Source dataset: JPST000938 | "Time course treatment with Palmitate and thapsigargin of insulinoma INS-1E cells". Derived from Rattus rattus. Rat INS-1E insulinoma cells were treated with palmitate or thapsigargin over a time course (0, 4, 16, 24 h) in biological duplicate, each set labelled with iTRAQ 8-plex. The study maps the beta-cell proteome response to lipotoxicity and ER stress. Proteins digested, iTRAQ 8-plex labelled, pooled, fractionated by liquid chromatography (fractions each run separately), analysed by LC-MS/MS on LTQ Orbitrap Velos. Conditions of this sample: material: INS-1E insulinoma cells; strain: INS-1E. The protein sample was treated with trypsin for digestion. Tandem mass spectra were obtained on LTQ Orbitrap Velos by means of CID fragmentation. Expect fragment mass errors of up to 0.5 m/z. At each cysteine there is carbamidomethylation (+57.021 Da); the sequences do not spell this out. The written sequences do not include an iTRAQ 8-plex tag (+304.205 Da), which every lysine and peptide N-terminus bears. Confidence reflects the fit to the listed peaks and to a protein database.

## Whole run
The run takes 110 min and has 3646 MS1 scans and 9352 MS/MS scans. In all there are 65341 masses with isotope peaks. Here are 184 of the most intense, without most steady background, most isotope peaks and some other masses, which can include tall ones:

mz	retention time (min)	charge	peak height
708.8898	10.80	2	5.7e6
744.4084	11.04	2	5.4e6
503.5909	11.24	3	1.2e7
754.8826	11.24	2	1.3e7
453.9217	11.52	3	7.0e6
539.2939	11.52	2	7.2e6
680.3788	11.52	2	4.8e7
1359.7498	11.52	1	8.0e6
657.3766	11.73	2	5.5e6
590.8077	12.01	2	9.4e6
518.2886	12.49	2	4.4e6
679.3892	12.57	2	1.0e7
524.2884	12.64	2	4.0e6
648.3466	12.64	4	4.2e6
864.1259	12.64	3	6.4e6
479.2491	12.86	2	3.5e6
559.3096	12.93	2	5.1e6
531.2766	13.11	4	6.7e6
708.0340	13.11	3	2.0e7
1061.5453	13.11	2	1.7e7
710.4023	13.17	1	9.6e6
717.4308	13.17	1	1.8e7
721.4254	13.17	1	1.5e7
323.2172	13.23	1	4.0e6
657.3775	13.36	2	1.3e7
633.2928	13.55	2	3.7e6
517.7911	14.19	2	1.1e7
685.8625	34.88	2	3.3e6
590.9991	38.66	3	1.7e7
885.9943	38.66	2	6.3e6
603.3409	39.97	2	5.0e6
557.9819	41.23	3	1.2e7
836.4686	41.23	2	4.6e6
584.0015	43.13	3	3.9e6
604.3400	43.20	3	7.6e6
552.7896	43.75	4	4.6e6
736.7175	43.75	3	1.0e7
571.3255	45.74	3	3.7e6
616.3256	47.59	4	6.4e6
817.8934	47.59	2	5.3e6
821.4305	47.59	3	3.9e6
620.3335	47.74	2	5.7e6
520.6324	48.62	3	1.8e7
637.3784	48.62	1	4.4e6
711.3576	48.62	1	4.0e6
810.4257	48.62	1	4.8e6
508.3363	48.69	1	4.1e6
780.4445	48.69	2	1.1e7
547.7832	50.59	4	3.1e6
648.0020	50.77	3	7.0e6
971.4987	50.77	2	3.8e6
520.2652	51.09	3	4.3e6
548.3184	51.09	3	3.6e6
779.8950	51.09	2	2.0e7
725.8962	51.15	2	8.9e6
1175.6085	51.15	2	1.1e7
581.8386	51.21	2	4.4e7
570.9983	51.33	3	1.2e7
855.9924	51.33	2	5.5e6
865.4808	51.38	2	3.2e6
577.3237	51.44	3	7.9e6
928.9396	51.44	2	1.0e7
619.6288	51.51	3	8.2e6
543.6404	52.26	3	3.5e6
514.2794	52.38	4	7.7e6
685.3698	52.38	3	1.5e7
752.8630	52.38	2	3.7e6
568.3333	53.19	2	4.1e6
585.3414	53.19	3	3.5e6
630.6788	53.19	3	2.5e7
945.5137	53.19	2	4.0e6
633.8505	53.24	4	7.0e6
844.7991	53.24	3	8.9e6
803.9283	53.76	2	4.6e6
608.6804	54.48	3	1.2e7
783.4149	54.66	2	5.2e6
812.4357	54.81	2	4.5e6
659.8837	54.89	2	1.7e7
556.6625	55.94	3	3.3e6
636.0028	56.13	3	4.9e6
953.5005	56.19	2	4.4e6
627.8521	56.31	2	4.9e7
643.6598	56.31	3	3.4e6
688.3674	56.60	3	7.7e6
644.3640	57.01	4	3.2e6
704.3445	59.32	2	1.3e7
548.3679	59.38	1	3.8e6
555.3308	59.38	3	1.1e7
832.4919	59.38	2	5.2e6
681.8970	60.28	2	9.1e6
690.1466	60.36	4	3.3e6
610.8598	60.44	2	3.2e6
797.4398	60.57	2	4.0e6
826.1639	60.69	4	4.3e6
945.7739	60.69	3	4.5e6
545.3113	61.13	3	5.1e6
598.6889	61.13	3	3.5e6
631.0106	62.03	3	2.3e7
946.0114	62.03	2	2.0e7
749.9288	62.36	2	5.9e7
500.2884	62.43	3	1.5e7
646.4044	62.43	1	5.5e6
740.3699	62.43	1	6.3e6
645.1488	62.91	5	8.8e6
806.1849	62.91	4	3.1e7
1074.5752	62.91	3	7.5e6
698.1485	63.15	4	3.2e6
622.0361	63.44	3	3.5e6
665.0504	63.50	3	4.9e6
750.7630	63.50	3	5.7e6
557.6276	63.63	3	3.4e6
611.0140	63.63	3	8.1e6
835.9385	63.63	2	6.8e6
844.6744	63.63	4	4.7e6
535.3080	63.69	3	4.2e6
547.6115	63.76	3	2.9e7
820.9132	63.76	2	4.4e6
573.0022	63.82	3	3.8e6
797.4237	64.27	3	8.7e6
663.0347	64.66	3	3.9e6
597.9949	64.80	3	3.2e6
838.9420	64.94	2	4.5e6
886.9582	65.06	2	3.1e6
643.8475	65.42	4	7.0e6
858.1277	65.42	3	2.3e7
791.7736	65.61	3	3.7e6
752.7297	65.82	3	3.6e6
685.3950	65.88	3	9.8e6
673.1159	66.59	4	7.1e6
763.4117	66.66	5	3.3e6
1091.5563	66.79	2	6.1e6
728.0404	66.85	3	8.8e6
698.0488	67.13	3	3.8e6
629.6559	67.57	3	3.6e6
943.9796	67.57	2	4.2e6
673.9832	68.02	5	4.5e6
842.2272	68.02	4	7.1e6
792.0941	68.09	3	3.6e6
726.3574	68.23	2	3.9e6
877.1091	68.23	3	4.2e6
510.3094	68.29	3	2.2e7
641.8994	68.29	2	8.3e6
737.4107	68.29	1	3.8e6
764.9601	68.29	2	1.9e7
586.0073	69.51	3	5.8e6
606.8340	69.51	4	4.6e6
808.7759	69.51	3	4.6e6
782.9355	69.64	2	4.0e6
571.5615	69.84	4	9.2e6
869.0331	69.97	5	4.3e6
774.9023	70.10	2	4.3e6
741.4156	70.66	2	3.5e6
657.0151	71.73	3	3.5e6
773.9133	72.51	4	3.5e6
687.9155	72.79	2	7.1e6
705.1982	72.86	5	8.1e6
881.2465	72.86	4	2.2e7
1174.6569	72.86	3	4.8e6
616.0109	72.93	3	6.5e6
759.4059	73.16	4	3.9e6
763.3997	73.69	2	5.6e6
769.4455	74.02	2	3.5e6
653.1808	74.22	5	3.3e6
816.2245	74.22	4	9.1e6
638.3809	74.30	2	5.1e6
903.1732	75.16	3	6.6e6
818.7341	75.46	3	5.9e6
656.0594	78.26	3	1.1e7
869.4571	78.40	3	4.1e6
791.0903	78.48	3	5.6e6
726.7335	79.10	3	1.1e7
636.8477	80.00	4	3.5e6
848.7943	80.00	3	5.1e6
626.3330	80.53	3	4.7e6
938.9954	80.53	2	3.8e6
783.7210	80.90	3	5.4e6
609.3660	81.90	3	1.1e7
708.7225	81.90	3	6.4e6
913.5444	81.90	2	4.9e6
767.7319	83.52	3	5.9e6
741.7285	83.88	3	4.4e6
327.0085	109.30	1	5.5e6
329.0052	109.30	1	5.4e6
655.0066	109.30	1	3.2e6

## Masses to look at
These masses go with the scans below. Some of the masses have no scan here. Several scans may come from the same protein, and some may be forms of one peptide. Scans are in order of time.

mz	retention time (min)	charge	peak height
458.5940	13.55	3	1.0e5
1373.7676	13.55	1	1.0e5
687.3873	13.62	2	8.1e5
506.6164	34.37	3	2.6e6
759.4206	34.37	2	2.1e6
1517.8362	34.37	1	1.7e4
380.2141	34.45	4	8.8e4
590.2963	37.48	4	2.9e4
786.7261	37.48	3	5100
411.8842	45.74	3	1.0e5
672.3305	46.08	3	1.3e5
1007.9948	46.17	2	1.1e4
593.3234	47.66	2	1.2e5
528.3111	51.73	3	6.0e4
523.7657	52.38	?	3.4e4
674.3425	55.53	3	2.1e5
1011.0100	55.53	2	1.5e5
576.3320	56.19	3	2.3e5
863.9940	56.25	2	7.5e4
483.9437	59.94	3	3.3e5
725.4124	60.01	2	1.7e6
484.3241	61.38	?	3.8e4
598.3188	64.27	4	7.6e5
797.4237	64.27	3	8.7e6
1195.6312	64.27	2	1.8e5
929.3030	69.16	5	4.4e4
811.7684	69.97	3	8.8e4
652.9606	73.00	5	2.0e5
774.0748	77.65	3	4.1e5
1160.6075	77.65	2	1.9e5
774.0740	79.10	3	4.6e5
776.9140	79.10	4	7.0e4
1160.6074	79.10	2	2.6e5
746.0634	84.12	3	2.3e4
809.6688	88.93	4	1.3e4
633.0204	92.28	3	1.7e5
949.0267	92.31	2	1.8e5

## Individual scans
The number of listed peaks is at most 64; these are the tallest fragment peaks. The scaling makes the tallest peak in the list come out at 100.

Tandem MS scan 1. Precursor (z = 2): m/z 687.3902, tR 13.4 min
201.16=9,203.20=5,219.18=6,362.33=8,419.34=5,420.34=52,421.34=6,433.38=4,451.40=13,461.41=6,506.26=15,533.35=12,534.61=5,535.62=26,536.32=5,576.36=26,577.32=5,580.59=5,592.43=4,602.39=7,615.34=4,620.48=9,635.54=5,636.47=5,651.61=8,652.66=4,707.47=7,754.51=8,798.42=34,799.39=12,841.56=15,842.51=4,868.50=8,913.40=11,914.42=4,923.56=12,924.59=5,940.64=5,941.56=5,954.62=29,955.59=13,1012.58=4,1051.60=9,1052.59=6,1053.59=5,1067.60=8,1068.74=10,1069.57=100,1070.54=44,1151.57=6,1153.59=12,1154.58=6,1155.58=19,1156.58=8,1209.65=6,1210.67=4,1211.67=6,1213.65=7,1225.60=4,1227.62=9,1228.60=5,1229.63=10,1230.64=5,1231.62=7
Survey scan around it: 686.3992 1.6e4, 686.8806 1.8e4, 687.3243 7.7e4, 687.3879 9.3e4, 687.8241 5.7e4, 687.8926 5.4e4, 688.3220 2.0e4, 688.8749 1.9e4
Likeliest peptide: DLSSSEK
Conf.: 90%
Close rivals: none found
Peak assignments: 420.34 -> b1, 433.38 -> y1-H2O, 451.40 -> y1, 533.35 -> b2, 580.59 -> y2, 592.43 -> a3, 602.39 -> b3-H2O, 620.48 -> b3, 707.47 -> b4, 754.51 -> y4, 841.56 -> y5, 842.51 -> y5 iso1, 923.56 -> b6, 924.59 -> b6 iso1, 954.62 -> y6, 955.59 -> y6 iso1

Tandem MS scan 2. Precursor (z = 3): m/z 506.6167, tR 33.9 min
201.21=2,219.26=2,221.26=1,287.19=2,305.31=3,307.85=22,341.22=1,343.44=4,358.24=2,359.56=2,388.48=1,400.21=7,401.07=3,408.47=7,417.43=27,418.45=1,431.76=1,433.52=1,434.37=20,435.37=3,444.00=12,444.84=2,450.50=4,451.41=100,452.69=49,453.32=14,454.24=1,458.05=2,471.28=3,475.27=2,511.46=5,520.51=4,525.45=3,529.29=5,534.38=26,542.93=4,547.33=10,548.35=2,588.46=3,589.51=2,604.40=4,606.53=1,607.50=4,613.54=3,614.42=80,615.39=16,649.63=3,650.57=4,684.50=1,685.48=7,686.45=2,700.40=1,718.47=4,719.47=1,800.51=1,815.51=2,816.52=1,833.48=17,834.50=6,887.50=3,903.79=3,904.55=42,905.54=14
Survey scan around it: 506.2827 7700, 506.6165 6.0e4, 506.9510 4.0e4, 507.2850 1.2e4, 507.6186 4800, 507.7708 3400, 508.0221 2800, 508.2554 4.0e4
Likeliest peptide: ELGNDAYK
Conf.: 99%
Close rivals: none found
Peak assignments: 307.85 -> y2^2, 343.44 -> y3^2, 417.43 -> b5^2, 434.37 -> b1 or y1-NH3, 444.00 -> b6-H2O^2, 451.41 -> y1, 452.69 -> b6^2, 458.05 -> y5^2, 525.45 -> b7-H2O^2, 529.29 -> b2-H2O, 542.93 -> y7^2, 547.33 -> b2, 548.35 -> b2 iso1, 604.40 -> b3, 614.42 -> y2, 615.39 -> y2 iso1, 685.48 -> y3, 686.45 -> y3 iso1, 718.47 -> b4, 719.47 -> b4 iso1, 800.51 -> y4, 833.48 -> b5, 834.50 -> b5 iso1, 887.50 -> b6-NH3, 904.55 -> b6, 905.54 -> b6 iso1

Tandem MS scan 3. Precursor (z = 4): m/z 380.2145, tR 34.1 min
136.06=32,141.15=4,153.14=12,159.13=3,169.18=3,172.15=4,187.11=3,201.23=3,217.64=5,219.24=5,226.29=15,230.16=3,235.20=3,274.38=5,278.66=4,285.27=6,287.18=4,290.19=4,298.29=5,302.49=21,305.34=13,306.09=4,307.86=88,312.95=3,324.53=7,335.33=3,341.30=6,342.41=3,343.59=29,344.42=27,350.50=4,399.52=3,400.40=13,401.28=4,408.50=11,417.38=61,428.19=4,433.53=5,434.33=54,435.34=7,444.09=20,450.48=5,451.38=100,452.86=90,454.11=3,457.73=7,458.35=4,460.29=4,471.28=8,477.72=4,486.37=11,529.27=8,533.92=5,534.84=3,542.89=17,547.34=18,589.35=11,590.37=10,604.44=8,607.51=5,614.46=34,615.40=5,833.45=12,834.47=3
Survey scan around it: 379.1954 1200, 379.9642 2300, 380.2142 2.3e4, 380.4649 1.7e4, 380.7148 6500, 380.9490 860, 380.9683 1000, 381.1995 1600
Same neutral mass as scan 2, in a different charge state and at about the same time. Recurring here: that scan's b5, b5^2, b6^2, y1, y2, y2^2, y3^2 and y7^2.
Likeliest peptide: ELGNDAYK
Conf.: 99%
Close rivals: none found
Peak assignments: 136.06 -> immonium Y, 226.29 -> y1^2, 307.86 -> y2^2, 343.59 -> y3^2, 408.50 -> b5-H2O^2, 417.38 -> b5^2, 434.33 -> b1, 435.34 -> b1 iso1, 451.38 -> y1, 452.86 -> b6^2, 486.37 -> y6^2, 542.89 -> y7^2, 547.34 -> b2, 604.44 -> b3, 614.46 -> y2, 615.40 -> y2 iso1, 833.45 -> b5, 834.47 -> b5 iso1

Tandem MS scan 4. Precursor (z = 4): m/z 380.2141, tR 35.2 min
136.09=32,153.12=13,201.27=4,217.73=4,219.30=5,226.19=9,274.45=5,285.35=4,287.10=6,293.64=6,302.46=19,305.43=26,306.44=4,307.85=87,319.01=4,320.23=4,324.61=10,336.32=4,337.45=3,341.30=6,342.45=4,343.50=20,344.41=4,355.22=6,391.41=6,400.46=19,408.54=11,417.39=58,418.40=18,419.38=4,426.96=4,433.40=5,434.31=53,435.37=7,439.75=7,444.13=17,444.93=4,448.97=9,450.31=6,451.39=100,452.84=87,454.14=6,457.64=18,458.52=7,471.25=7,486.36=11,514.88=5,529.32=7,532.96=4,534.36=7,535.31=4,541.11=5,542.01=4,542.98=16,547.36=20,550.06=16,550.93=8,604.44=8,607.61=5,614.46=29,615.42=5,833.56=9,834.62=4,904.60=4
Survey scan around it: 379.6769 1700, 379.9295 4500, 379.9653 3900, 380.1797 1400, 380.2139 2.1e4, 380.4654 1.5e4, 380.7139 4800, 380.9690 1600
The same neutral mass as scan 2, at another charge. Shared peaks include that scan's b6, b6^2, y1, y2, y2^2, y3^2, y5^2 and y7^2.
Likeliest peptide: ELGNDAYK
Conf.: 99%
Close rivals: none found
Peak assignments: 136.09 -> immonium Y, 226.19 -> y1^2, 307.85 -> y2^2, 343.50 -> y3^2, 408.54 -> b5-H2O^2, 417.39 -> b5^2, 433.40 -> y1-H2O, 434.31 -> b1, 435.37 -> b1 iso1, 448.97 -> y5-H2O^2, 451.39 -> y1, 452.84 -> b6^2, 457.64 -> y5^2, 486.36 -> y6^2, 542.98 -> y7^2, 547.36 -> b2, 604.44 -> b3, 614.46 -> y2, 615.42 -> y2 iso1, 833.56 -> b5, 834.62 -> b5 iso1, 904.60 -> b6

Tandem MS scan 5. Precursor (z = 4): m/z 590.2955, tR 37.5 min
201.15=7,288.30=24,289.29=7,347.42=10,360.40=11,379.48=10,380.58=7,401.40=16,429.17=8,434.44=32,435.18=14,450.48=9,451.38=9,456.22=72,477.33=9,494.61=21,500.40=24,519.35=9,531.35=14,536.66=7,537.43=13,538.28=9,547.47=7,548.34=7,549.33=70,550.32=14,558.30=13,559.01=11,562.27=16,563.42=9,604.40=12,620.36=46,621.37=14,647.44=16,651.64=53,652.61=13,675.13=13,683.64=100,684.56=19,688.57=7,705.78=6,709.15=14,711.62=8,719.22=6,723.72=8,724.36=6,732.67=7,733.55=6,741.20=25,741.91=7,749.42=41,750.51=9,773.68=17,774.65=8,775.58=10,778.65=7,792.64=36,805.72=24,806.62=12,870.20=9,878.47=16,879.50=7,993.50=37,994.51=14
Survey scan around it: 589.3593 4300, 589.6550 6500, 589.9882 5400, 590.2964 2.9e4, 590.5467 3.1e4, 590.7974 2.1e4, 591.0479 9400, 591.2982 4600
Likeliest peptide: EDAEEDPERAHQM[+15.9949]VLLR
Conf.: 99%
Close rivals: none found
Peak assignments: 201.15 -> y3^2, 288.30 -> y2, 401.40 -> y3, 434.44 -> b1, 456.22 -> y11^3, 494.61 -> y12^3, 500.40 -> y4, 531.35 -> b2-H2O, 549.33 -> b2, 550.32 -> b2 iso1, 620.36 -> b3, 621.37 -> b3 iso1, 647.44 -> y5, 683.64 -> y11^2, 688.57 -> b9^2, 741.20 -> y12^2, 749.42 -> b4, 750.51 -> b4 iso1, 775.58 -> y6, 792.64 -> b11^2, 805.72 -> y13^2, 870.20 -> y14^2, 878.47 -> b5, 879.50 -> b5 iso1, 993.50 -> b6, 994.51 -> b6 iso1

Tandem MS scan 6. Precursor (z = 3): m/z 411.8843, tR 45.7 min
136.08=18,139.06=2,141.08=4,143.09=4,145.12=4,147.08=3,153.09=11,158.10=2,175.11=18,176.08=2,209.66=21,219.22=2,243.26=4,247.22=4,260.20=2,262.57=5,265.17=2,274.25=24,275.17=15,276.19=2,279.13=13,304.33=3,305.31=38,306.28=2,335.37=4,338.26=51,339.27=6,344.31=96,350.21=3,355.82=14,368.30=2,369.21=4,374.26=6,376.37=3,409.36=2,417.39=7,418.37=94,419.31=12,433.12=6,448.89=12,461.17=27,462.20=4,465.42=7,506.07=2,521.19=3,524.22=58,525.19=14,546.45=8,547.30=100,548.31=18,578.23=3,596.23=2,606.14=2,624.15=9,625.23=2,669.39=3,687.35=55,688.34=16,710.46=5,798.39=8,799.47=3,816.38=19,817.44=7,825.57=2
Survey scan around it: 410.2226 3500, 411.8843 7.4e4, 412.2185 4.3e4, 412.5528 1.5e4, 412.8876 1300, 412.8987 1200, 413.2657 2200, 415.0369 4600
Likeliest peptide: IEYDAYR
Conf.: 80%
Close rivals: LEYDAYR - 20%
Mass alone cannot separate the I and L versions.
Peak assignments (best match): 136.08 -> immonium Y, 175.11 -> y1, 209.66 -> b1^2, 262.57 -> y4^2, 274.25 -> b2^2, 338.26 -> y2, 344.31 -> y5^2, 355.82 -> b3^2, 418.37 -> b1, 419.31 -> b1 iso1, 448.89 -> b5^2, 524.22 -> y4, 525.19 -> y4 iso1, 547.30 -> b2, 548.31 -> b2 iso1, 687.35 -> y5, 688.34 -> y5 iso1, 710.46 -> b3, 798.39 -> y6-H2O, 799.47 -> y6-H2O iso1, 816.38 -> y6, 817.44 -> y6 iso1, 825.57 -> b4

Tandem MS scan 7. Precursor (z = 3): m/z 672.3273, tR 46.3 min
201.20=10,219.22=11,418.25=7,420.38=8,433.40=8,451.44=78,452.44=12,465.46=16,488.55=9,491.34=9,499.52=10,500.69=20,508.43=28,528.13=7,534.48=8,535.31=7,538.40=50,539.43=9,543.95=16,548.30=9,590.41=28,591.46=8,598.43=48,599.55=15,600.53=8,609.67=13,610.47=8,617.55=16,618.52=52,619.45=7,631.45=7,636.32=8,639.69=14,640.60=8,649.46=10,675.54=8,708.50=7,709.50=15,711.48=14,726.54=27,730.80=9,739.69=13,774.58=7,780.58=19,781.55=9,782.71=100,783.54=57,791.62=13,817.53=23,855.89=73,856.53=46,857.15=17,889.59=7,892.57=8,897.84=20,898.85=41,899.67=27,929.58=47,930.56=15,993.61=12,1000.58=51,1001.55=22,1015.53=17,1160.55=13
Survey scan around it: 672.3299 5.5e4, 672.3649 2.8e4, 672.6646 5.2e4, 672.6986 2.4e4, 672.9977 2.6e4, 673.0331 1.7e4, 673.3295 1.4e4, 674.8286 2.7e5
Likeliest peptide: QDYAFACEQM[+15.9949]K
Conf.: 90%
Close rivals: none found
Peak assignments: 451.44 -> y1, 452.44 -> y1 iso1, 465.46 -> b5^2, 499.52 -> y5-H2O^2, 508.43 -> y5^2, 543.95 -> y6^2, 548.30 -> b2, 598.43 -> y2, 599.55 -> y2 iso1, 617.55 -> y7^2, 636.32 -> b8-H2O^2, 708.50 -> y3-H2O, 709.50 -> b9^2 or y3-NH3, 711.48 -> b3, 726.54 -> y3, 929.58 -> b5, 930.56 -> b5 iso1, 1000.58 -> b6, 1001.55 -> b6 iso1, 1015.53 -> y5, 1160.55 -> b7

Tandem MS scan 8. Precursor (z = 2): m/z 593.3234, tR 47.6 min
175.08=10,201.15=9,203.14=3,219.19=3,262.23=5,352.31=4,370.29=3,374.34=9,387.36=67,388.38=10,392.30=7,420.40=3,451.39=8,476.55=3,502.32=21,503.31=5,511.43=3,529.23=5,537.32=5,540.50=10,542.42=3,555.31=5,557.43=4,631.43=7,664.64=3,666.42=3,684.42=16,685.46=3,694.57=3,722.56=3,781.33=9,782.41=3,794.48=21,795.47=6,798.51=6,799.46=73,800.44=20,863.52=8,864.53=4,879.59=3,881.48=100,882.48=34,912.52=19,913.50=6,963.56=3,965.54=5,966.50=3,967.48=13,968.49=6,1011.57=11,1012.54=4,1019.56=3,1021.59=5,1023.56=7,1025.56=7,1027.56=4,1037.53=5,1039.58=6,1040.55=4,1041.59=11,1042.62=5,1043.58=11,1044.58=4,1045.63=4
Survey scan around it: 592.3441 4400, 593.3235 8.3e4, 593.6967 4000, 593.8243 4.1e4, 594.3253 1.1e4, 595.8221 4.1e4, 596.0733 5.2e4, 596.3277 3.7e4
Likeliest peptide: SYEDLVR
Conf.: 99%
Close rivals: none found
Peak assignments: 175.08 -> y1, 370.29 -> y3-NH3, 387.36 -> y3, 388.38 -> y3 iso1, 392.30 -> b1, 502.32 -> y4, 503.31 -> y4 iso1, 537.32 -> b2-H2O, 555.31 -> b2, 631.43 -> y5, 666.42 -> b3-H2O, 684.42 -> b3, 685.46 -> b3 iso1, 781.33 -> b4-H2O, 782.41 -> b4-H2O iso1, 794.48 -> y6, 795.47 -> y6 iso1, 799.46 -> b4, 800.44 -> b4 iso1, 912.52 -> b5, 913.50 -> b5 iso1, 1011.57 -> b6, 1012.54 -> b6 iso1

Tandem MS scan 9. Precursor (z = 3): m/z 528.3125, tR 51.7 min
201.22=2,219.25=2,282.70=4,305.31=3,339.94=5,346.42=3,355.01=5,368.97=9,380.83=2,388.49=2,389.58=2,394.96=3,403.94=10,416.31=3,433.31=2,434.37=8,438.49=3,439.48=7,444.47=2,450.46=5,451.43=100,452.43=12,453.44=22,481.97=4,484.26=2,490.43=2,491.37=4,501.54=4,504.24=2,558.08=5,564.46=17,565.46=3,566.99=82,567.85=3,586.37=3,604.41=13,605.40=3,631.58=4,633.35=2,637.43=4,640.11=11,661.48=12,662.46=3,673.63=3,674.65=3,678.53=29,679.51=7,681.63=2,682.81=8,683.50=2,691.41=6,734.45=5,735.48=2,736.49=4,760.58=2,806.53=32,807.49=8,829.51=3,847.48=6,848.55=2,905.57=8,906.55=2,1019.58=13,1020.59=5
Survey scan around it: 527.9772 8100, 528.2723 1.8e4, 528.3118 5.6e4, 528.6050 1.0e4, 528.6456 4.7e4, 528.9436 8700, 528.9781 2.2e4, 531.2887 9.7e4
Likeliest peptide: EGLSDVNLK
Conf.: 99%
Close rivals: none found
Peak assignments: 346.42 -> b4^2, 403.94 -> b5^2, 434.37 -> b1, 451.43 -> y1, 452.43 -> y1 iso1, 453.44 -> b6^2, 490.43 -> y6^2, 491.37 -> b2, 564.46 -> y2, 565.46 -> y2 iso1, 566.99 -> b8^2, 604.41 -> b3, 605.40 -> b3 iso1, 661.48 -> y3-NH3, 662.46 -> y3-NH3 iso1, 678.53 -> y3, 679.51 -> y3 iso1, 691.41 -> b4, 760.58 -> y4-NH3, 806.53 -> b5, 807.49 -> b5 iso1, 905.57 -> b6, 906.55 -> b6 iso1, 1019.58 -> b7, 1020.59 -> b7 iso1

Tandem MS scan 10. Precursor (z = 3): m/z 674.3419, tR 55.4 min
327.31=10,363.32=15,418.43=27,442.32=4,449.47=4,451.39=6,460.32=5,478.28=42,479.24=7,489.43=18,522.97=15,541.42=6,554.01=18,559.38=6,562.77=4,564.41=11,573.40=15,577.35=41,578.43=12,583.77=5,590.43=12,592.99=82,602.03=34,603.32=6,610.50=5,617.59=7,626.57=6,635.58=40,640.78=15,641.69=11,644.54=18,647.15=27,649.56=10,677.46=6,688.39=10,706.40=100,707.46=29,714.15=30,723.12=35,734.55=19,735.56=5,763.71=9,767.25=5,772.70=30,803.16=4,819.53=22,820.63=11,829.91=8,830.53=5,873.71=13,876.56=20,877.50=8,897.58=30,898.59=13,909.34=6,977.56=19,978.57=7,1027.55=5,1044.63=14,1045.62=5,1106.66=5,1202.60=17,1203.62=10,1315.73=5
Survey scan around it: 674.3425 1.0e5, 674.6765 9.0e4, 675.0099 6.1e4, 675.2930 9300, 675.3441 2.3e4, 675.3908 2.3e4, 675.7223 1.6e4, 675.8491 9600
Likeliest peptide: IATSGYM[+15.9949]TGIEVDSTR
Conf.: 99%
Close rivals: none found
Peak assignments: 363.32 -> y3, 418.43 -> b1, 460.32 -> y4-H2O, 478.28 -> y4, 479.24 -> y4 iso1, 489.43 -> b2 or y9^2, 522.97 -> b7^2, 554.01 -> y10-H2O^2, 559.38 -> y5-H2O, 562.77 -> y10^2, 564.41 -> b8-H2O^2, 573.40 -> b8^2, 577.35 -> y5, 578.43 -> y5 iso1, 590.43 -> b3, 592.99 -> b9-H2O^2, 602.03 -> b9^2, 635.58 -> y11-H2O^2, 644.54 -> y11^2, 649.56 -> b10-H2O^2 or a4, 677.46 -> b4, 688.39 -> y6-H2O, 706.40 -> y6, 707.46 -> y6 iso1, 714.15 -> b11-H2O^2, 723.12 -> b11^2, 734.55 -> b5, 735.56 -> b5 iso1, 763.71 -> b12-H2O^2, 772.70 -> b12^2, 819.53 -> y7, 820.63 -> y7 iso1, 829.91 -> b13^2, 873.71 -> b14^2, 876.56 -> y8, 877.50 -> y8 iso1, 897.58 -> b6, 898.59 -> b6 iso1, 977.56 -> y9, 978.57 -> y9 iso1, 1044.63 -> b7, 1045.62 -> b7 iso1, 1106.66 -> y10-H2O, 1202.60 -> b9, 1203.62 -> b9 iso1, 1315.73 -> b10

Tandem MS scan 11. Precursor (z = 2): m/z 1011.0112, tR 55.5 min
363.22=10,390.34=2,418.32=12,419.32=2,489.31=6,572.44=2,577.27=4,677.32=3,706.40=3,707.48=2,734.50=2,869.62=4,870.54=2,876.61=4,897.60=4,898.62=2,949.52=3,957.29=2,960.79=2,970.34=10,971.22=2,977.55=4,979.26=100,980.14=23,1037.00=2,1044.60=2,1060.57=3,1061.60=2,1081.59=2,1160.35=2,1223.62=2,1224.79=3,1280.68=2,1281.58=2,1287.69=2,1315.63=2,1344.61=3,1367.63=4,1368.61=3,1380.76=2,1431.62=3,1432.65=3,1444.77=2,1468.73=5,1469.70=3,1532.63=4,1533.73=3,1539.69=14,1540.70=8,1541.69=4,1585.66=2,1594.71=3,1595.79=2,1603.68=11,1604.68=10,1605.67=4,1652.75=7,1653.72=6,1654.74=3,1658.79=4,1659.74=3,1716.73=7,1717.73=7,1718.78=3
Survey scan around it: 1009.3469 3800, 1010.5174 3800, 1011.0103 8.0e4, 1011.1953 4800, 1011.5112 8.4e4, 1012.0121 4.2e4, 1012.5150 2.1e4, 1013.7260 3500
Same neutral mass as scan 10, at another charge and at about the same time. Shared peaks include scan 10's b4, b5, b6, b7, b10, y3, y5 and y9.
Likeliest peptide: IATSGYM[+15.9949]TGIEVDSTR
Conf.: 99%
Close rivals: none found
Peak assignments: 363.22 -> y3, 390.34 -> a1, 418.32 -> b1, 419.32 -> b1 iso1, 489.31 -> b2, 572.44 -> b3-H2O, 577.27 -> y5, 677.32 -> b4, 734.50 -> b5, 869.62 -> a6, 897.60 -> b6, 898.62 -> b6 iso1, 977.55 -> y9, 1044.60 -> b7, 1315.63 -> b10, 1344.61 -> y12, 1431.62 -> y13, 1432.65 -> y13 iso1, 1444.77 -> b11, 1532.63 -> y14, 1533.73 -> y14 iso1, 1603.68 -> y15, 1604.68 -> y15 iso1, 1658.79 -> b13, 1659.74 -> b13 iso1

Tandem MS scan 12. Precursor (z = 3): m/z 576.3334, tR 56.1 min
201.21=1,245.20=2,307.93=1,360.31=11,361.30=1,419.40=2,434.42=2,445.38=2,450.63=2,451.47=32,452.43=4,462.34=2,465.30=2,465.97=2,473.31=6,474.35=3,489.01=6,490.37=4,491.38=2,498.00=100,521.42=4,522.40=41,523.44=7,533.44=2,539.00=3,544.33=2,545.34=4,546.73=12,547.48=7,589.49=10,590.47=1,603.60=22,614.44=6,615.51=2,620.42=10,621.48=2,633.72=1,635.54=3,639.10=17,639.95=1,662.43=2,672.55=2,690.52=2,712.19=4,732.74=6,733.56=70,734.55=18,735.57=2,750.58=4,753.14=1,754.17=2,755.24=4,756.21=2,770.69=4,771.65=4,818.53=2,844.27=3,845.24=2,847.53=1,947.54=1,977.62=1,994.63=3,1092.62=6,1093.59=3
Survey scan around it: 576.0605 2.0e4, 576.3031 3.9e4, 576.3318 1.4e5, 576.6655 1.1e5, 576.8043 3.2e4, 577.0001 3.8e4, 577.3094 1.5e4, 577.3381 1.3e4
Likeliest peptide: SEVLPM[+15.9949]DLAK
Conf.: 99%
Close rivals: none found
Peak assignments: 451.47 -> y1, 452.43 -> y1 iso1, 489.01 -> y6-H2O^2, 498.00 -> y6^2, 521.42 -> b2, 522.40 -> y2, 523.44 -> y2 iso1, 546.73 -> b7^2, 603.60 -> b8^2, 620.42 -> b3, 621.48 -> b3 iso1, 635.54 -> y3, 639.10 -> b9^2, 733.56 -> b4, 734.55 -> b4 iso1, 750.58 -> y4, 977.62 -> b6, 994.63 -> y6, 1092.62 -> b7, 1093.59 -> b7 iso1

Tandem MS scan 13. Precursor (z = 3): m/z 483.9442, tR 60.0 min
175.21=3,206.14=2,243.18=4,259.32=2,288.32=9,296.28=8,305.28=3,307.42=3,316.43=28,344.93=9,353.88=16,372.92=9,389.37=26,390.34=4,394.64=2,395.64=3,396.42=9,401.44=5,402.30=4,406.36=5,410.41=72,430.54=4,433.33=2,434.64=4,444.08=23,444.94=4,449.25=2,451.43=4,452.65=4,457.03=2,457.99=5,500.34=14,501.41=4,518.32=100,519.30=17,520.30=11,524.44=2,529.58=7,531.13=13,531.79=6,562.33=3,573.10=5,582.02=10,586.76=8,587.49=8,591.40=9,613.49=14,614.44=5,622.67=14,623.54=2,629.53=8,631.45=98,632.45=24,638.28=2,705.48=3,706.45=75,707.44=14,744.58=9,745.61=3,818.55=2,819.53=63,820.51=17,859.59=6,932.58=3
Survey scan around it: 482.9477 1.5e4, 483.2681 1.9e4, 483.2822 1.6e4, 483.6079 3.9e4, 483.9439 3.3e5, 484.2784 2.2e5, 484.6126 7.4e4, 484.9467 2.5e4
Likeliest peptide: TNADIIETLR
Conf.: 99%
Close rivals: none found
Peak assignments: 175.21 -> y1, 288.32 -> y2, 316.43 -> y5^2, 353.88 -> b4^2, 372.92 -> y6^2, 389.37 -> y3, 390.34 -> y3 iso1, 406.36 -> b1, 410.41 -> b5^2, 430.54 -> y7^2, 500.34 -> y4-H2O, 518.32 -> y4, 519.30 -> y4 iso1, 582.02 -> b8^2, 591.40 -> b3, 613.49 -> y5-H2O, 631.45 -> y5, 632.45 -> y5 iso1, 706.45 -> b4, 707.44 -> b4 iso1, 744.58 -> y6, 745.61 -> y6 iso1, 819.53 -> b5, 820.51 -> b5 iso1, 859.59 -> y7, 932.58 -> b6

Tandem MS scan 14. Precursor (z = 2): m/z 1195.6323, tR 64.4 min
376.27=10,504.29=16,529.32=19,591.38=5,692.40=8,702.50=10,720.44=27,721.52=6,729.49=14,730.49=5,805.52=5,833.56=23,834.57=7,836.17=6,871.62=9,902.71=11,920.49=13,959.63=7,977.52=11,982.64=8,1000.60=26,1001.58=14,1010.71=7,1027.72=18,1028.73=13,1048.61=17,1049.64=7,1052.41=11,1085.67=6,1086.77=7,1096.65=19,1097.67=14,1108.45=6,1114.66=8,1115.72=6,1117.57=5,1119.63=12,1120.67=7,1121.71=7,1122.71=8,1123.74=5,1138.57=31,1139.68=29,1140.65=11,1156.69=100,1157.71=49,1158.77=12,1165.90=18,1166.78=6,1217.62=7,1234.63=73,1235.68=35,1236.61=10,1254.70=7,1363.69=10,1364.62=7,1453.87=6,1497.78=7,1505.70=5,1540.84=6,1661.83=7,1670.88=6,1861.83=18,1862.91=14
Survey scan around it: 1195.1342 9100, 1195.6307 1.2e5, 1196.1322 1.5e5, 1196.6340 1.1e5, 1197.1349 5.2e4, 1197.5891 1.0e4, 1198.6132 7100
Likeliest peptide: AQSELSGAADEAARAEIQIR
Conf.: 99%
Close rivals: none found
Peak assignments: 376.27 -> b1, 504.29 -> b2, 529.32 -> y4, 591.38 -> b3, 692.40 -> a4, 702.50 -> b4-H2O, 720.44 -> b4, 721.52 -> b4 iso1, 729.49 -> y6, 730.49 -> y6 iso1, 805.52 -> a5, 833.56 -> b5, 834.57 -> b5 iso1, 836.17 -> y16^2, 920.49 -> b6, 959.63 -> b7-H2O, 977.52 -> b7, 1010.71 -> y9-NH3, 1027.72 -> y9, 1028.73 -> y9 iso1, 1048.61 -> b8, 1049.64 -> b8 iso1, 1119.63 -> b9, 1120.67 -> b9 iso1, 1156.69 -> y10, 1157.71 -> y10 iso1, 1217.62 -> b10-NH3, 1234.63 -> b10, 1235.68 -> b10 iso1, 1254.70 -> y11-NH3, 1363.69 -> b11, 1364.62 -> b11 iso1, 1453.87 -> y14-NH3, 1505.70 -> b13, 1540.84 -> y15-NH3, 1661.83 -> b14, 1670.88 -> y16, 1861.83 -> b16, 1862.91 -> b16 iso1

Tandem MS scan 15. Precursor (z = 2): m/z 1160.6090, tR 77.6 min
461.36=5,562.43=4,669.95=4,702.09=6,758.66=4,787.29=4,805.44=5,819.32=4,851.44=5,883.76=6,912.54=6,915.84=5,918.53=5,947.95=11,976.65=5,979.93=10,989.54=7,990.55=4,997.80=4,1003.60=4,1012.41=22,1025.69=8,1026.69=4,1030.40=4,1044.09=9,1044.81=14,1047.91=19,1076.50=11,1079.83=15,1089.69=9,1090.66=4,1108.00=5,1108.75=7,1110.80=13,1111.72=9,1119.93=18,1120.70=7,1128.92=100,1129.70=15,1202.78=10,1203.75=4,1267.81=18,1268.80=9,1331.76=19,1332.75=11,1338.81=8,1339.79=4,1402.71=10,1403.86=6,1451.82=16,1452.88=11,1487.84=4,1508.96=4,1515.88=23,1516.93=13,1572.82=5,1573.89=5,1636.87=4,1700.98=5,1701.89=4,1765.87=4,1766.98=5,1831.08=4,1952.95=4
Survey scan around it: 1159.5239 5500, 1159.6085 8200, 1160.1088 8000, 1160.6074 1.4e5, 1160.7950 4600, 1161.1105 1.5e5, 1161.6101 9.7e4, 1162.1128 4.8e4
Likeliest peptide: RTPM[+15.9949]GLLLEALGQEQEAGS
Conf.: 99%
Close rivals: none found
Peak assignments: 461.36 -> b1, 562.43 -> b2, 787.29 -> y8-H2O, 805.44 -> y8, 918.53 -> y9, 976.65 -> b6, 979.93 -> b15^2, 989.54 -> y10, 990.55 -> y10 iso1, 1044.09 -> b16^2, 1079.83 -> b17^2, 1089.69 -> b7, 1090.66 -> b7 iso1, 1202.78 -> b8, 1203.75 -> b8 iso1, 1331.76 -> b9, 1332.75 -> b9 iso1, 1402.71 -> b10, 1403.86 -> b10 iso1, 1487.84 -> a11, 1515.88 -> b11, 1516.93 -> b11 iso1, 1572.82 -> b12, 1573.89 -> b12 iso1, 1700.98 -> b13, 1701.89 -> b13 iso1

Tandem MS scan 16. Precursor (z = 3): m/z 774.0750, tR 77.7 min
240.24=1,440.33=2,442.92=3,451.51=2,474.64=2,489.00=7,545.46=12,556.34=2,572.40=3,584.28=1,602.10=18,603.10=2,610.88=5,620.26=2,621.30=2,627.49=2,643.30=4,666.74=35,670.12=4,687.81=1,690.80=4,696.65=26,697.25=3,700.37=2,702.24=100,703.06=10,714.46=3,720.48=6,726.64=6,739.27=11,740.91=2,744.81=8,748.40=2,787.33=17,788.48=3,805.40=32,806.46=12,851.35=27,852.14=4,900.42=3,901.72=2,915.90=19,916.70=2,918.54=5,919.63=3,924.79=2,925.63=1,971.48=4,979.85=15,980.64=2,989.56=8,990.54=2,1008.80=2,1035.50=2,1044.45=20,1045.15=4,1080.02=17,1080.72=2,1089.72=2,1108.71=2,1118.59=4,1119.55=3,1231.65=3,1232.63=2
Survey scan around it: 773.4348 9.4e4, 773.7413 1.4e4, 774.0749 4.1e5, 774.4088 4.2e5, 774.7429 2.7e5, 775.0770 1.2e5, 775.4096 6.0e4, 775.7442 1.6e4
The same neutral mass as scan 15, in a different charge state and at about the same time. Recurring here: that scan's b15^2, b16^2, b17^2, y8, y9 and y10.
Likeliest peptide: RTPM[+15.9949]GLLLEALGQEQEAGS
Conf.: 99%
Close rivals: none found
Peak assignments: 489.00 -> b6^2, 545.46 -> b7^2 or b2-NH3, 602.10 -> b8^2, 666.74 -> b9^2, 702.24 -> b10^2, 787.33 -> b12^2 or y8-H2O, 805.40 -> y8, 851.35 -> b13^2, 915.90 -> b14^2, 918.54 -> y9, 919.63 -> y9 iso1, 979.85 -> b15^2, 989.56 -> y10, 990.54 -> y10 iso1, 1044.45 -> b16^2, 1080.02 -> b17^2, 1118.59 -> y11, 1119.55 -> y11 iso1, 1231.65 -> y12, 1232.63 -> y12 iso1

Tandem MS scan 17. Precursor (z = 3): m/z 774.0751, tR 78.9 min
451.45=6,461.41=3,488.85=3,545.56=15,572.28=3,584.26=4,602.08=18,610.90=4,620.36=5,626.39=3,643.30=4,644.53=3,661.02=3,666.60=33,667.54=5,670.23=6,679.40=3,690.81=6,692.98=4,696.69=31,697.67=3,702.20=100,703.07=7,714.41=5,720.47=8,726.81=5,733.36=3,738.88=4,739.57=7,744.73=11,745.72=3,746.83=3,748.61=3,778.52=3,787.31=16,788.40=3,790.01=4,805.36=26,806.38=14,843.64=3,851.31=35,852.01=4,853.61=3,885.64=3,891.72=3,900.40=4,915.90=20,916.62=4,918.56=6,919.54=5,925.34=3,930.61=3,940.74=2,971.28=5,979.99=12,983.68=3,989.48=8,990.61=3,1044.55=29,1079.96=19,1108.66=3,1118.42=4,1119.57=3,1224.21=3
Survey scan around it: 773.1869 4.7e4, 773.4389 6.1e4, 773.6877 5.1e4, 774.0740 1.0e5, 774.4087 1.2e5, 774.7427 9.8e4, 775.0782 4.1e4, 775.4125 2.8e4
The same neutral mass as scan 15, in a different charge state. The peaks in common include that scan's b1, b15^2, b16^2, b17^2, y8, y9 and y10.
Likeliest peptide: RTPM[+15.9949]GLLLEALGQEQEAGS
Conf.: 99%
Close rivals: none found
Peak assignments: 461.41 -> b1, 545.56 -> b7^2, 602.08 -> b8^2, 620.36 -> y6, 666.60 -> b9^2, 702.20 -> b10^2, 787.31 -> b12^2 or y8-H2O, 805.36 -> y8, 851.31 -> b13^2, 915.90 -> b14^2, 918.56 -> y9, 979.99 -> b15^2, 989.48 -> y10, 990.61 -> y10 iso1, 1044.55 -> b16^2, 1079.96 -> b17^2, 1118.42 -> y11

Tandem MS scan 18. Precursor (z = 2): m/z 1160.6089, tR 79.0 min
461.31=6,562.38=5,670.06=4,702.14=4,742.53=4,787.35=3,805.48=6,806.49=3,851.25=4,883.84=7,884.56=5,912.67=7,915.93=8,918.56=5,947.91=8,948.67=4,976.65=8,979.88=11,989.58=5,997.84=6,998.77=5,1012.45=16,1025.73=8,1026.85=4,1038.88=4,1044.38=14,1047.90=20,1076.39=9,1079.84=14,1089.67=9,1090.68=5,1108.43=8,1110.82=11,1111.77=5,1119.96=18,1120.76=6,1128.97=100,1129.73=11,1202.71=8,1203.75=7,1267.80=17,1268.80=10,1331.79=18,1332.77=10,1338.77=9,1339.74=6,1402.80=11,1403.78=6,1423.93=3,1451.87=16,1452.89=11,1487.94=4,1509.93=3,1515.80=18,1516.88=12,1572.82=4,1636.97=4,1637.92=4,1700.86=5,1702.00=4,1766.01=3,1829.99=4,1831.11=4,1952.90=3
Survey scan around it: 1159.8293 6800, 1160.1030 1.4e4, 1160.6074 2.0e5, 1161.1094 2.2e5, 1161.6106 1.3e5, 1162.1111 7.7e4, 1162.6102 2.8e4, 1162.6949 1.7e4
Same neutral mass as scan 16, in a different charge state. Recurring here: that scan's b15^2, b16^2, b17^2, y8, y9 and y10.
Likeliest peptide: RTPM[+15.9949]GLLLEALGQEQEAGS
Conf.: 99%
Close rivals: none found
Peak assignments: 461.31 -> b1, 562.38 -> b2, 787.35 -> y8-H2O, 805.48 -> y8, 806.49 -> b4, 918.56 -> y9, 976.65 -> b6, 979.88 -> b15^2, 989.58 -> y10, 1044.38 -> b16^2, 1079.84 -> b17^2, 1089.67 -> b7, 1090.68 -> b7 iso1, 1202.71 -> b8, 1203.75 -> b8 iso1, 1331.79 -> b9, 1332.77 -> b9 iso1, 1402.80 -> b10, 1403.78 -> b10 iso1, 1487.94 -> a11, 1515.80 -> b11, 1516.88 -> b11 iso1, 1572.82 -> b12, 1700.86 -> b13, 1702.00 -> b13 iso1, 1829.99 -> b14, 1831.11 -> b14 iso1

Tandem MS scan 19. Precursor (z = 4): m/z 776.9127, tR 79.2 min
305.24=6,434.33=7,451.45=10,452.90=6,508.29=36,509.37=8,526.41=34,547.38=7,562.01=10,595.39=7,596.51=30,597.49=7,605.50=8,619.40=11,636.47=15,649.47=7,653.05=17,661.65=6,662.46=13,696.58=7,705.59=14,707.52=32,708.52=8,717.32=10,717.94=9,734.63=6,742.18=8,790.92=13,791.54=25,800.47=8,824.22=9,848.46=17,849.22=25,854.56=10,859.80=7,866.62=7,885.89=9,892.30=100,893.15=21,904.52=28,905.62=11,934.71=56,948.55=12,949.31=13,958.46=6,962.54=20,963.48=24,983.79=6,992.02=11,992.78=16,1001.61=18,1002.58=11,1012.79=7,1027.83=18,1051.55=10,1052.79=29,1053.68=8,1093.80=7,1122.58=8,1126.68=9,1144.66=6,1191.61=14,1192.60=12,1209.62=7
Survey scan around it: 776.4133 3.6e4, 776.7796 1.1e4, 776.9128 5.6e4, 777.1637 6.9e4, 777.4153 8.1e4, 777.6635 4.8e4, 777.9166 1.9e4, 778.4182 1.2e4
Likeliest peptide: ELDELM[+15.9949]ASLSDFKFM[+15.9949]AQGK
Conf.: 99%
Close rivals: none found
Peak assignments: 434.33 -> b1, 451.45 -> y1, 508.29 -> y2, 509.37 -> y2 iso1, 526.41 -> b6^2, 547.38 -> b2, 562.01 -> b7^2, 595.39 -> y10^3, 605.50 -> b8^2, 619.40 -> y3-NH3, 636.47 -> y3, 653.05 -> b9-H2O^2, 662.46 -> b3, 696.58 -> b10-H2O^2, 705.59 -> b10^2, 707.52 -> y4, 708.52 -> y4 iso1, 734.63 -> y14^3, 791.54 -> b4, 848.46 -> y9^2, 854.56 -> y5, 892.30 -> y10^2, 904.52 -> b5, 905.62 -> b5 iso1, 948.55 -> y11^2, 992.02 -> y12^2, 1001.61 -> y6, 1002.58 -> y6 iso1, 1027.83 -> y13^2, 1051.55 -> b6, 1052.79 -> b13^2, 1122.58 -> b7, 1191.61 -> b8-H2O, 1192.60 -> b8-H2O iso1, 1209.62 -> b8

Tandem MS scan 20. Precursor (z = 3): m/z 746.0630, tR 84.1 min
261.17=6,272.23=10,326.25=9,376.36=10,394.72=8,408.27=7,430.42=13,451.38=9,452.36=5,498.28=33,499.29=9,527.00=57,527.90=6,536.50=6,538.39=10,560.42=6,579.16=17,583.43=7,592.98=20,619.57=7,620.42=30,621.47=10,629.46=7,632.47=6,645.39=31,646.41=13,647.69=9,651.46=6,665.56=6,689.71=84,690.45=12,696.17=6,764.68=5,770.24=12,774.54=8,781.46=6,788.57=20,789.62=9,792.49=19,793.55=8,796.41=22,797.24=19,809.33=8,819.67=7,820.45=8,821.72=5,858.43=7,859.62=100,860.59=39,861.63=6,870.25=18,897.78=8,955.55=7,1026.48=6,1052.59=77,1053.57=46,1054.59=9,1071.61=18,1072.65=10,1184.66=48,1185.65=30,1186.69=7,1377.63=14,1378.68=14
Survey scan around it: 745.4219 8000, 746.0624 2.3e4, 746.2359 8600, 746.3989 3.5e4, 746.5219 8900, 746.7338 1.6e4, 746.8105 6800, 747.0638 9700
Likeliest peptide: APFPAAPDIPYFFPEPR
Conf.: 99%
Close rivals: none found
Peak assignments: 272.23 -> y2, 376.36 -> b1, 430.42 -> b6^2, 498.28 -> y4, 499.29 -> y4 iso1, 527.00 -> y8^2, 536.50 -> b8^2, 583.43 -> y9^2, 592.98 -> b9^2, 620.42 -> b3, 621.47 -> b3 iso1, 645.39 -> y5, 646.41 -> y5 iso1, 689.71 -> y11^2, 788.57 -> b5, 789.62 -> b5 iso1, 792.49 -> y6, 793.55 -> y6 iso1, 796.41 -> b12^2, 859.62 -> b6, 860.59 -> b6 iso1, 870.25 -> b13^2, 955.55 -> y7, 1052.59 -> y8, 1053.57 -> y8 iso1, 1071.61 -> b8, 1072.65 -> b8 iso1, 1184.66 -> b9, 1185.65 -> b9 iso1, 1377.63 -> y11, 1378.68 -> y11 iso1

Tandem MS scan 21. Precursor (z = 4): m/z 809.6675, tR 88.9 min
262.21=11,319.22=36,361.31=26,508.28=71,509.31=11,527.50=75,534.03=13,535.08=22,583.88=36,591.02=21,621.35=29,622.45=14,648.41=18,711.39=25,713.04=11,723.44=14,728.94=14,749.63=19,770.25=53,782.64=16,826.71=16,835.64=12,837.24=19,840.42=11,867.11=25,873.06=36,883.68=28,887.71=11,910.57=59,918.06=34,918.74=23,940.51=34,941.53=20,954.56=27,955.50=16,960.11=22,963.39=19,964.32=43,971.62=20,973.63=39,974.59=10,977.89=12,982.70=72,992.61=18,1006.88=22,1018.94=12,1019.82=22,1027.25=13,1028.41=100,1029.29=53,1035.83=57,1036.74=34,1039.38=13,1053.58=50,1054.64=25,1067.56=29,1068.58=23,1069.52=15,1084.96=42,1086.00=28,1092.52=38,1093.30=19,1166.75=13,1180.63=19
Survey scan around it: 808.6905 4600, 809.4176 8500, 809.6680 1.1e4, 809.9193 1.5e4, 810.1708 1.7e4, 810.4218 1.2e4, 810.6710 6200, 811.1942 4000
Likeliest peptide: unassigned

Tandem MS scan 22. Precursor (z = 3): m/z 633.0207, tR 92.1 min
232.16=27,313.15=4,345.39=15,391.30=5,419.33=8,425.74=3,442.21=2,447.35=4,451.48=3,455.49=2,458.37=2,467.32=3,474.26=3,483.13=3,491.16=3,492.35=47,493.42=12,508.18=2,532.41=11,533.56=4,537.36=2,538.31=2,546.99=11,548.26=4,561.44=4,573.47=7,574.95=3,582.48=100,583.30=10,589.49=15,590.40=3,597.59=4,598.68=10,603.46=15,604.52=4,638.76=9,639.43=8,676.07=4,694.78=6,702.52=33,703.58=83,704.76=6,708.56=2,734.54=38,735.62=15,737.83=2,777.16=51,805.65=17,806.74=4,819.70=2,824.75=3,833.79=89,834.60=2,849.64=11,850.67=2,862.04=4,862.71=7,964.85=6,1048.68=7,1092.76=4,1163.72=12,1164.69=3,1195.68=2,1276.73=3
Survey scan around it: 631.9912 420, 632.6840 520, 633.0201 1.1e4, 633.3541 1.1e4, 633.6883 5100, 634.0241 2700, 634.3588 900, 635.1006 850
Likeliest peptide: NLGLFDQALEFLGR
Conf.: 99%
Close rivals: none found
Peak assignments: 232.16 -> y2, 345.39 -> y3, 391.30 -> a1, 419.33 -> b1, 458.37 -> y8-H2O^2, 467.32 -> y8^2, 492.35 -> y4, 493.42 -> y4 iso1, 532.41 -> b2, 533.56 -> b2 iso1, 546.99 -> b7^2, 561.44 -> a3, 573.47 -> b8-H2O^2, 582.48 -> b8^2, 589.49 -> b3, 590.40 -> b3 iso1, 598.68 -> y10^2, 603.46 -> y5-H2O, 604.52 -> y5-H2O iso1, 638.76 -> b9^2, 702.52 -> b4, 703.58 -> b10^2, 734.54 -> y6, 735.62 -> y6 iso1, 777.16 -> b11^2, 805.65 -> y7, 806.74 -> y7 iso1, 833.79 -> b12^2, 849.64 -> b5, 850.67 -> b5 iso1, 862.04 -> b13^2, 1048.68 -> y9, 1092.76 -> b7, 1163.72 -> b8, 1164.69 -> b8 iso1, 1195.68 -> y10, 1276.73 -> b9

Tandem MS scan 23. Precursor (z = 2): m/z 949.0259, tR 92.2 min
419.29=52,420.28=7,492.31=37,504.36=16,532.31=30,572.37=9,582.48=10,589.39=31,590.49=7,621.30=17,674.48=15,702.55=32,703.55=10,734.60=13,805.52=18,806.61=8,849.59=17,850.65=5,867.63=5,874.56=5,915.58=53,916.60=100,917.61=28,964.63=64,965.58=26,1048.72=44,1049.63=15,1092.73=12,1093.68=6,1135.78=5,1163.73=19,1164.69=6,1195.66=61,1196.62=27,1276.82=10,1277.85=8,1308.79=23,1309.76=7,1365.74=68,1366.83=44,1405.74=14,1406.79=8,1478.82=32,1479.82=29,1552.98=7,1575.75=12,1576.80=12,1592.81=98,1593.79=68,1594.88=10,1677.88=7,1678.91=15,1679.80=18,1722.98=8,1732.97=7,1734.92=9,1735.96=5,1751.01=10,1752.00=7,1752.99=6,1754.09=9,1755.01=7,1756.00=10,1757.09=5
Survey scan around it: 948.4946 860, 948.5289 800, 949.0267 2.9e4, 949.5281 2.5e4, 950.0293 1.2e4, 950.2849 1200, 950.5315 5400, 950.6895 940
The same neutral mass as scan 22, at another charge and at about the same time. Recurring here: scan 22's b7, b8, b9, y4, y6, y7, y9 and y10.
Likeliest peptide: NLGLFDQALEFLGR
Conf.: 99%
Close rivals: none found
Peak assignments: 419.29 -> b1, 420.28 -> b1 iso1, 492.31 -> y4, 504.36 -> a2, 532.31 -> b2, 572.37 -> b3-NH3, 589.39 -> b3, 590.49 -> b3 iso1, 621.30 -> y5, 674.48 -> a4, 702.55 -> b4, 703.55 -> b4 iso1, 734.60 -> y6, 805.52 -> y7, 806.61 -> y7 iso1, 849.59 -> b5, 850.65 -> b5 iso1, 964.63 -> b6, 965.58 -> b6 iso1, 1048.72 -> y9, 1049.63 -> y9 iso1, 1092.73 -> b7, 1093.68 -> b7 iso1, 1135.78 -> a8, 1163.73 -> b8, 1164.69 -> b8 iso1, 1195.66 -> y10, 1196.62 -> y10 iso1, 1276.82 -> b9, 1277.85 -> b9 iso1, 1308.79 -> y11, 1309.76 -> y11 iso1, 1365.74 -> y12, 1366.83 -> y12 iso1, 1405.74 -> b10, 1406.79 -> b10 iso1, 1478.82 -> y13, 1479.82 -> y13 iso1, 1552.98 -> b11, 1722.98 -> b13

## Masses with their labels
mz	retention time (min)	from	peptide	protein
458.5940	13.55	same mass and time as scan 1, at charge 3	DLSSSEK	Dctn1
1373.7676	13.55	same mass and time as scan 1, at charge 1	DLSSSEK	Dctn1
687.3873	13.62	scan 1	DLSSSEK	Dctn1
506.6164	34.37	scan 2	ELGNDAYK	Stip1
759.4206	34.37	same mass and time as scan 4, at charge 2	ELGNDAYK	Stip1
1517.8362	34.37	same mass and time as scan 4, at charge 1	ELGNDAYK	Stip1
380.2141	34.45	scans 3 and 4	ELGNDAYK	Stip1
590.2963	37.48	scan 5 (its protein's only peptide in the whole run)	EDAEEDPERAHQM[+15.9949]VLLR	Nup107 (rests on one peptide)
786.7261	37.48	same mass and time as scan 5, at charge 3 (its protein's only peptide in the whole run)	EDAEEDPERAHQM[+15.9949]VLLR	Nup107 (rests on one peptide)
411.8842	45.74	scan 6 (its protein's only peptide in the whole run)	IEYDAYR (I or L uncertain)	Arfip1 (or a close relative) (rests on one peptide)
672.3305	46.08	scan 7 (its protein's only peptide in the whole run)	QDYAFACEQM[+15.9949]K	Leng8 (rests on one peptide)
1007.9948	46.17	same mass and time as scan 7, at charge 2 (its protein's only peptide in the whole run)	QDYAFACEQM[+15.9949]K	Leng8 (rests on one peptide)
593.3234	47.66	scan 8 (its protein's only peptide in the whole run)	SYEDLVR	Rnf213 (rests on one peptide)
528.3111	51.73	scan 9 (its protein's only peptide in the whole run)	EGLSDVNLK	Eef1akmt2 (rests on one peptide)
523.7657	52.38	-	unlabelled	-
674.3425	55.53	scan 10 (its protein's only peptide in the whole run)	IATSGYM[+15.9949]TGIEVDSTR	Dtx3l (rests on one peptide)
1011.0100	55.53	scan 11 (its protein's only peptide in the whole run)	IATSGYM[+15.9949]TGIEVDSTR	Dtx3l (rests on one peptide)
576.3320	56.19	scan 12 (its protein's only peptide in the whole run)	SEVLPM[+15.9949]DLAK	Tacc2 (rests on one peptide)
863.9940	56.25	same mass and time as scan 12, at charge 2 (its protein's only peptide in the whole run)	SEVLPM[+15.9949]DLAK	Tacc2 (rests on one peptide)
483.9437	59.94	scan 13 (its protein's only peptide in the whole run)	TNADIIETLR	Mef2d (rests on one peptide)
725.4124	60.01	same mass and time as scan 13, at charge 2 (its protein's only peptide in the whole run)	TNADIIETLR	Mef2d (rests on one peptide)
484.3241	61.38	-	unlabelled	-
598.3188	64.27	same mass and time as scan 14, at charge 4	AQSELSGAADEAARAEIQIR	Atp5f1d
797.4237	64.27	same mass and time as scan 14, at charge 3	AQSELSGAADEAARAEIQIR	Atp5f1d
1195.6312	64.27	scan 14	AQSELSGAADEAARAEIQIR	Atp5f1d
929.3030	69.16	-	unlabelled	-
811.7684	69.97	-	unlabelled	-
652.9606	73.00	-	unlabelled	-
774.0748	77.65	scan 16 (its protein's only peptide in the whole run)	RTPM[+15.9949]GLLLEALGQEQEAGS	Praf2 (rests on one peptide)
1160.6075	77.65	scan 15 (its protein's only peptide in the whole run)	RTPM[+15.9949]GLLLEALGQEQEAGS	Praf2 (rests on one peptide)
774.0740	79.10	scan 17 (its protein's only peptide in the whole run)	RTPM[+15.9949]GLLLEALGQEQEAGS	Praf2 (rests on one peptide)
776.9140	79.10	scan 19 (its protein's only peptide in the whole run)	ELDELM[+15.9949]ASLSDFKFM[+15.9949]AQGK	Pxn (rests on one peptide)
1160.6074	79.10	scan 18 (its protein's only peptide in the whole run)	RTPM[+15.9949]GLLLEALGQEQEAGS	Praf2 (rests on one peptide)
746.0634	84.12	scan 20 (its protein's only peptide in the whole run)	APFPAAPDIPYFFPEPR	Adgrg1 (rests on one peptide)
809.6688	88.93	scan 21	unlabelled	-
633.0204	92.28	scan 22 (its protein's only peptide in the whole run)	NLGLFDQALEFLGR	Angptl8 (rests on one peptide)
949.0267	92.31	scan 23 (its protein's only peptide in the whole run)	NLGLFDQALEFLGR	Angptl8 (rests on one peptide)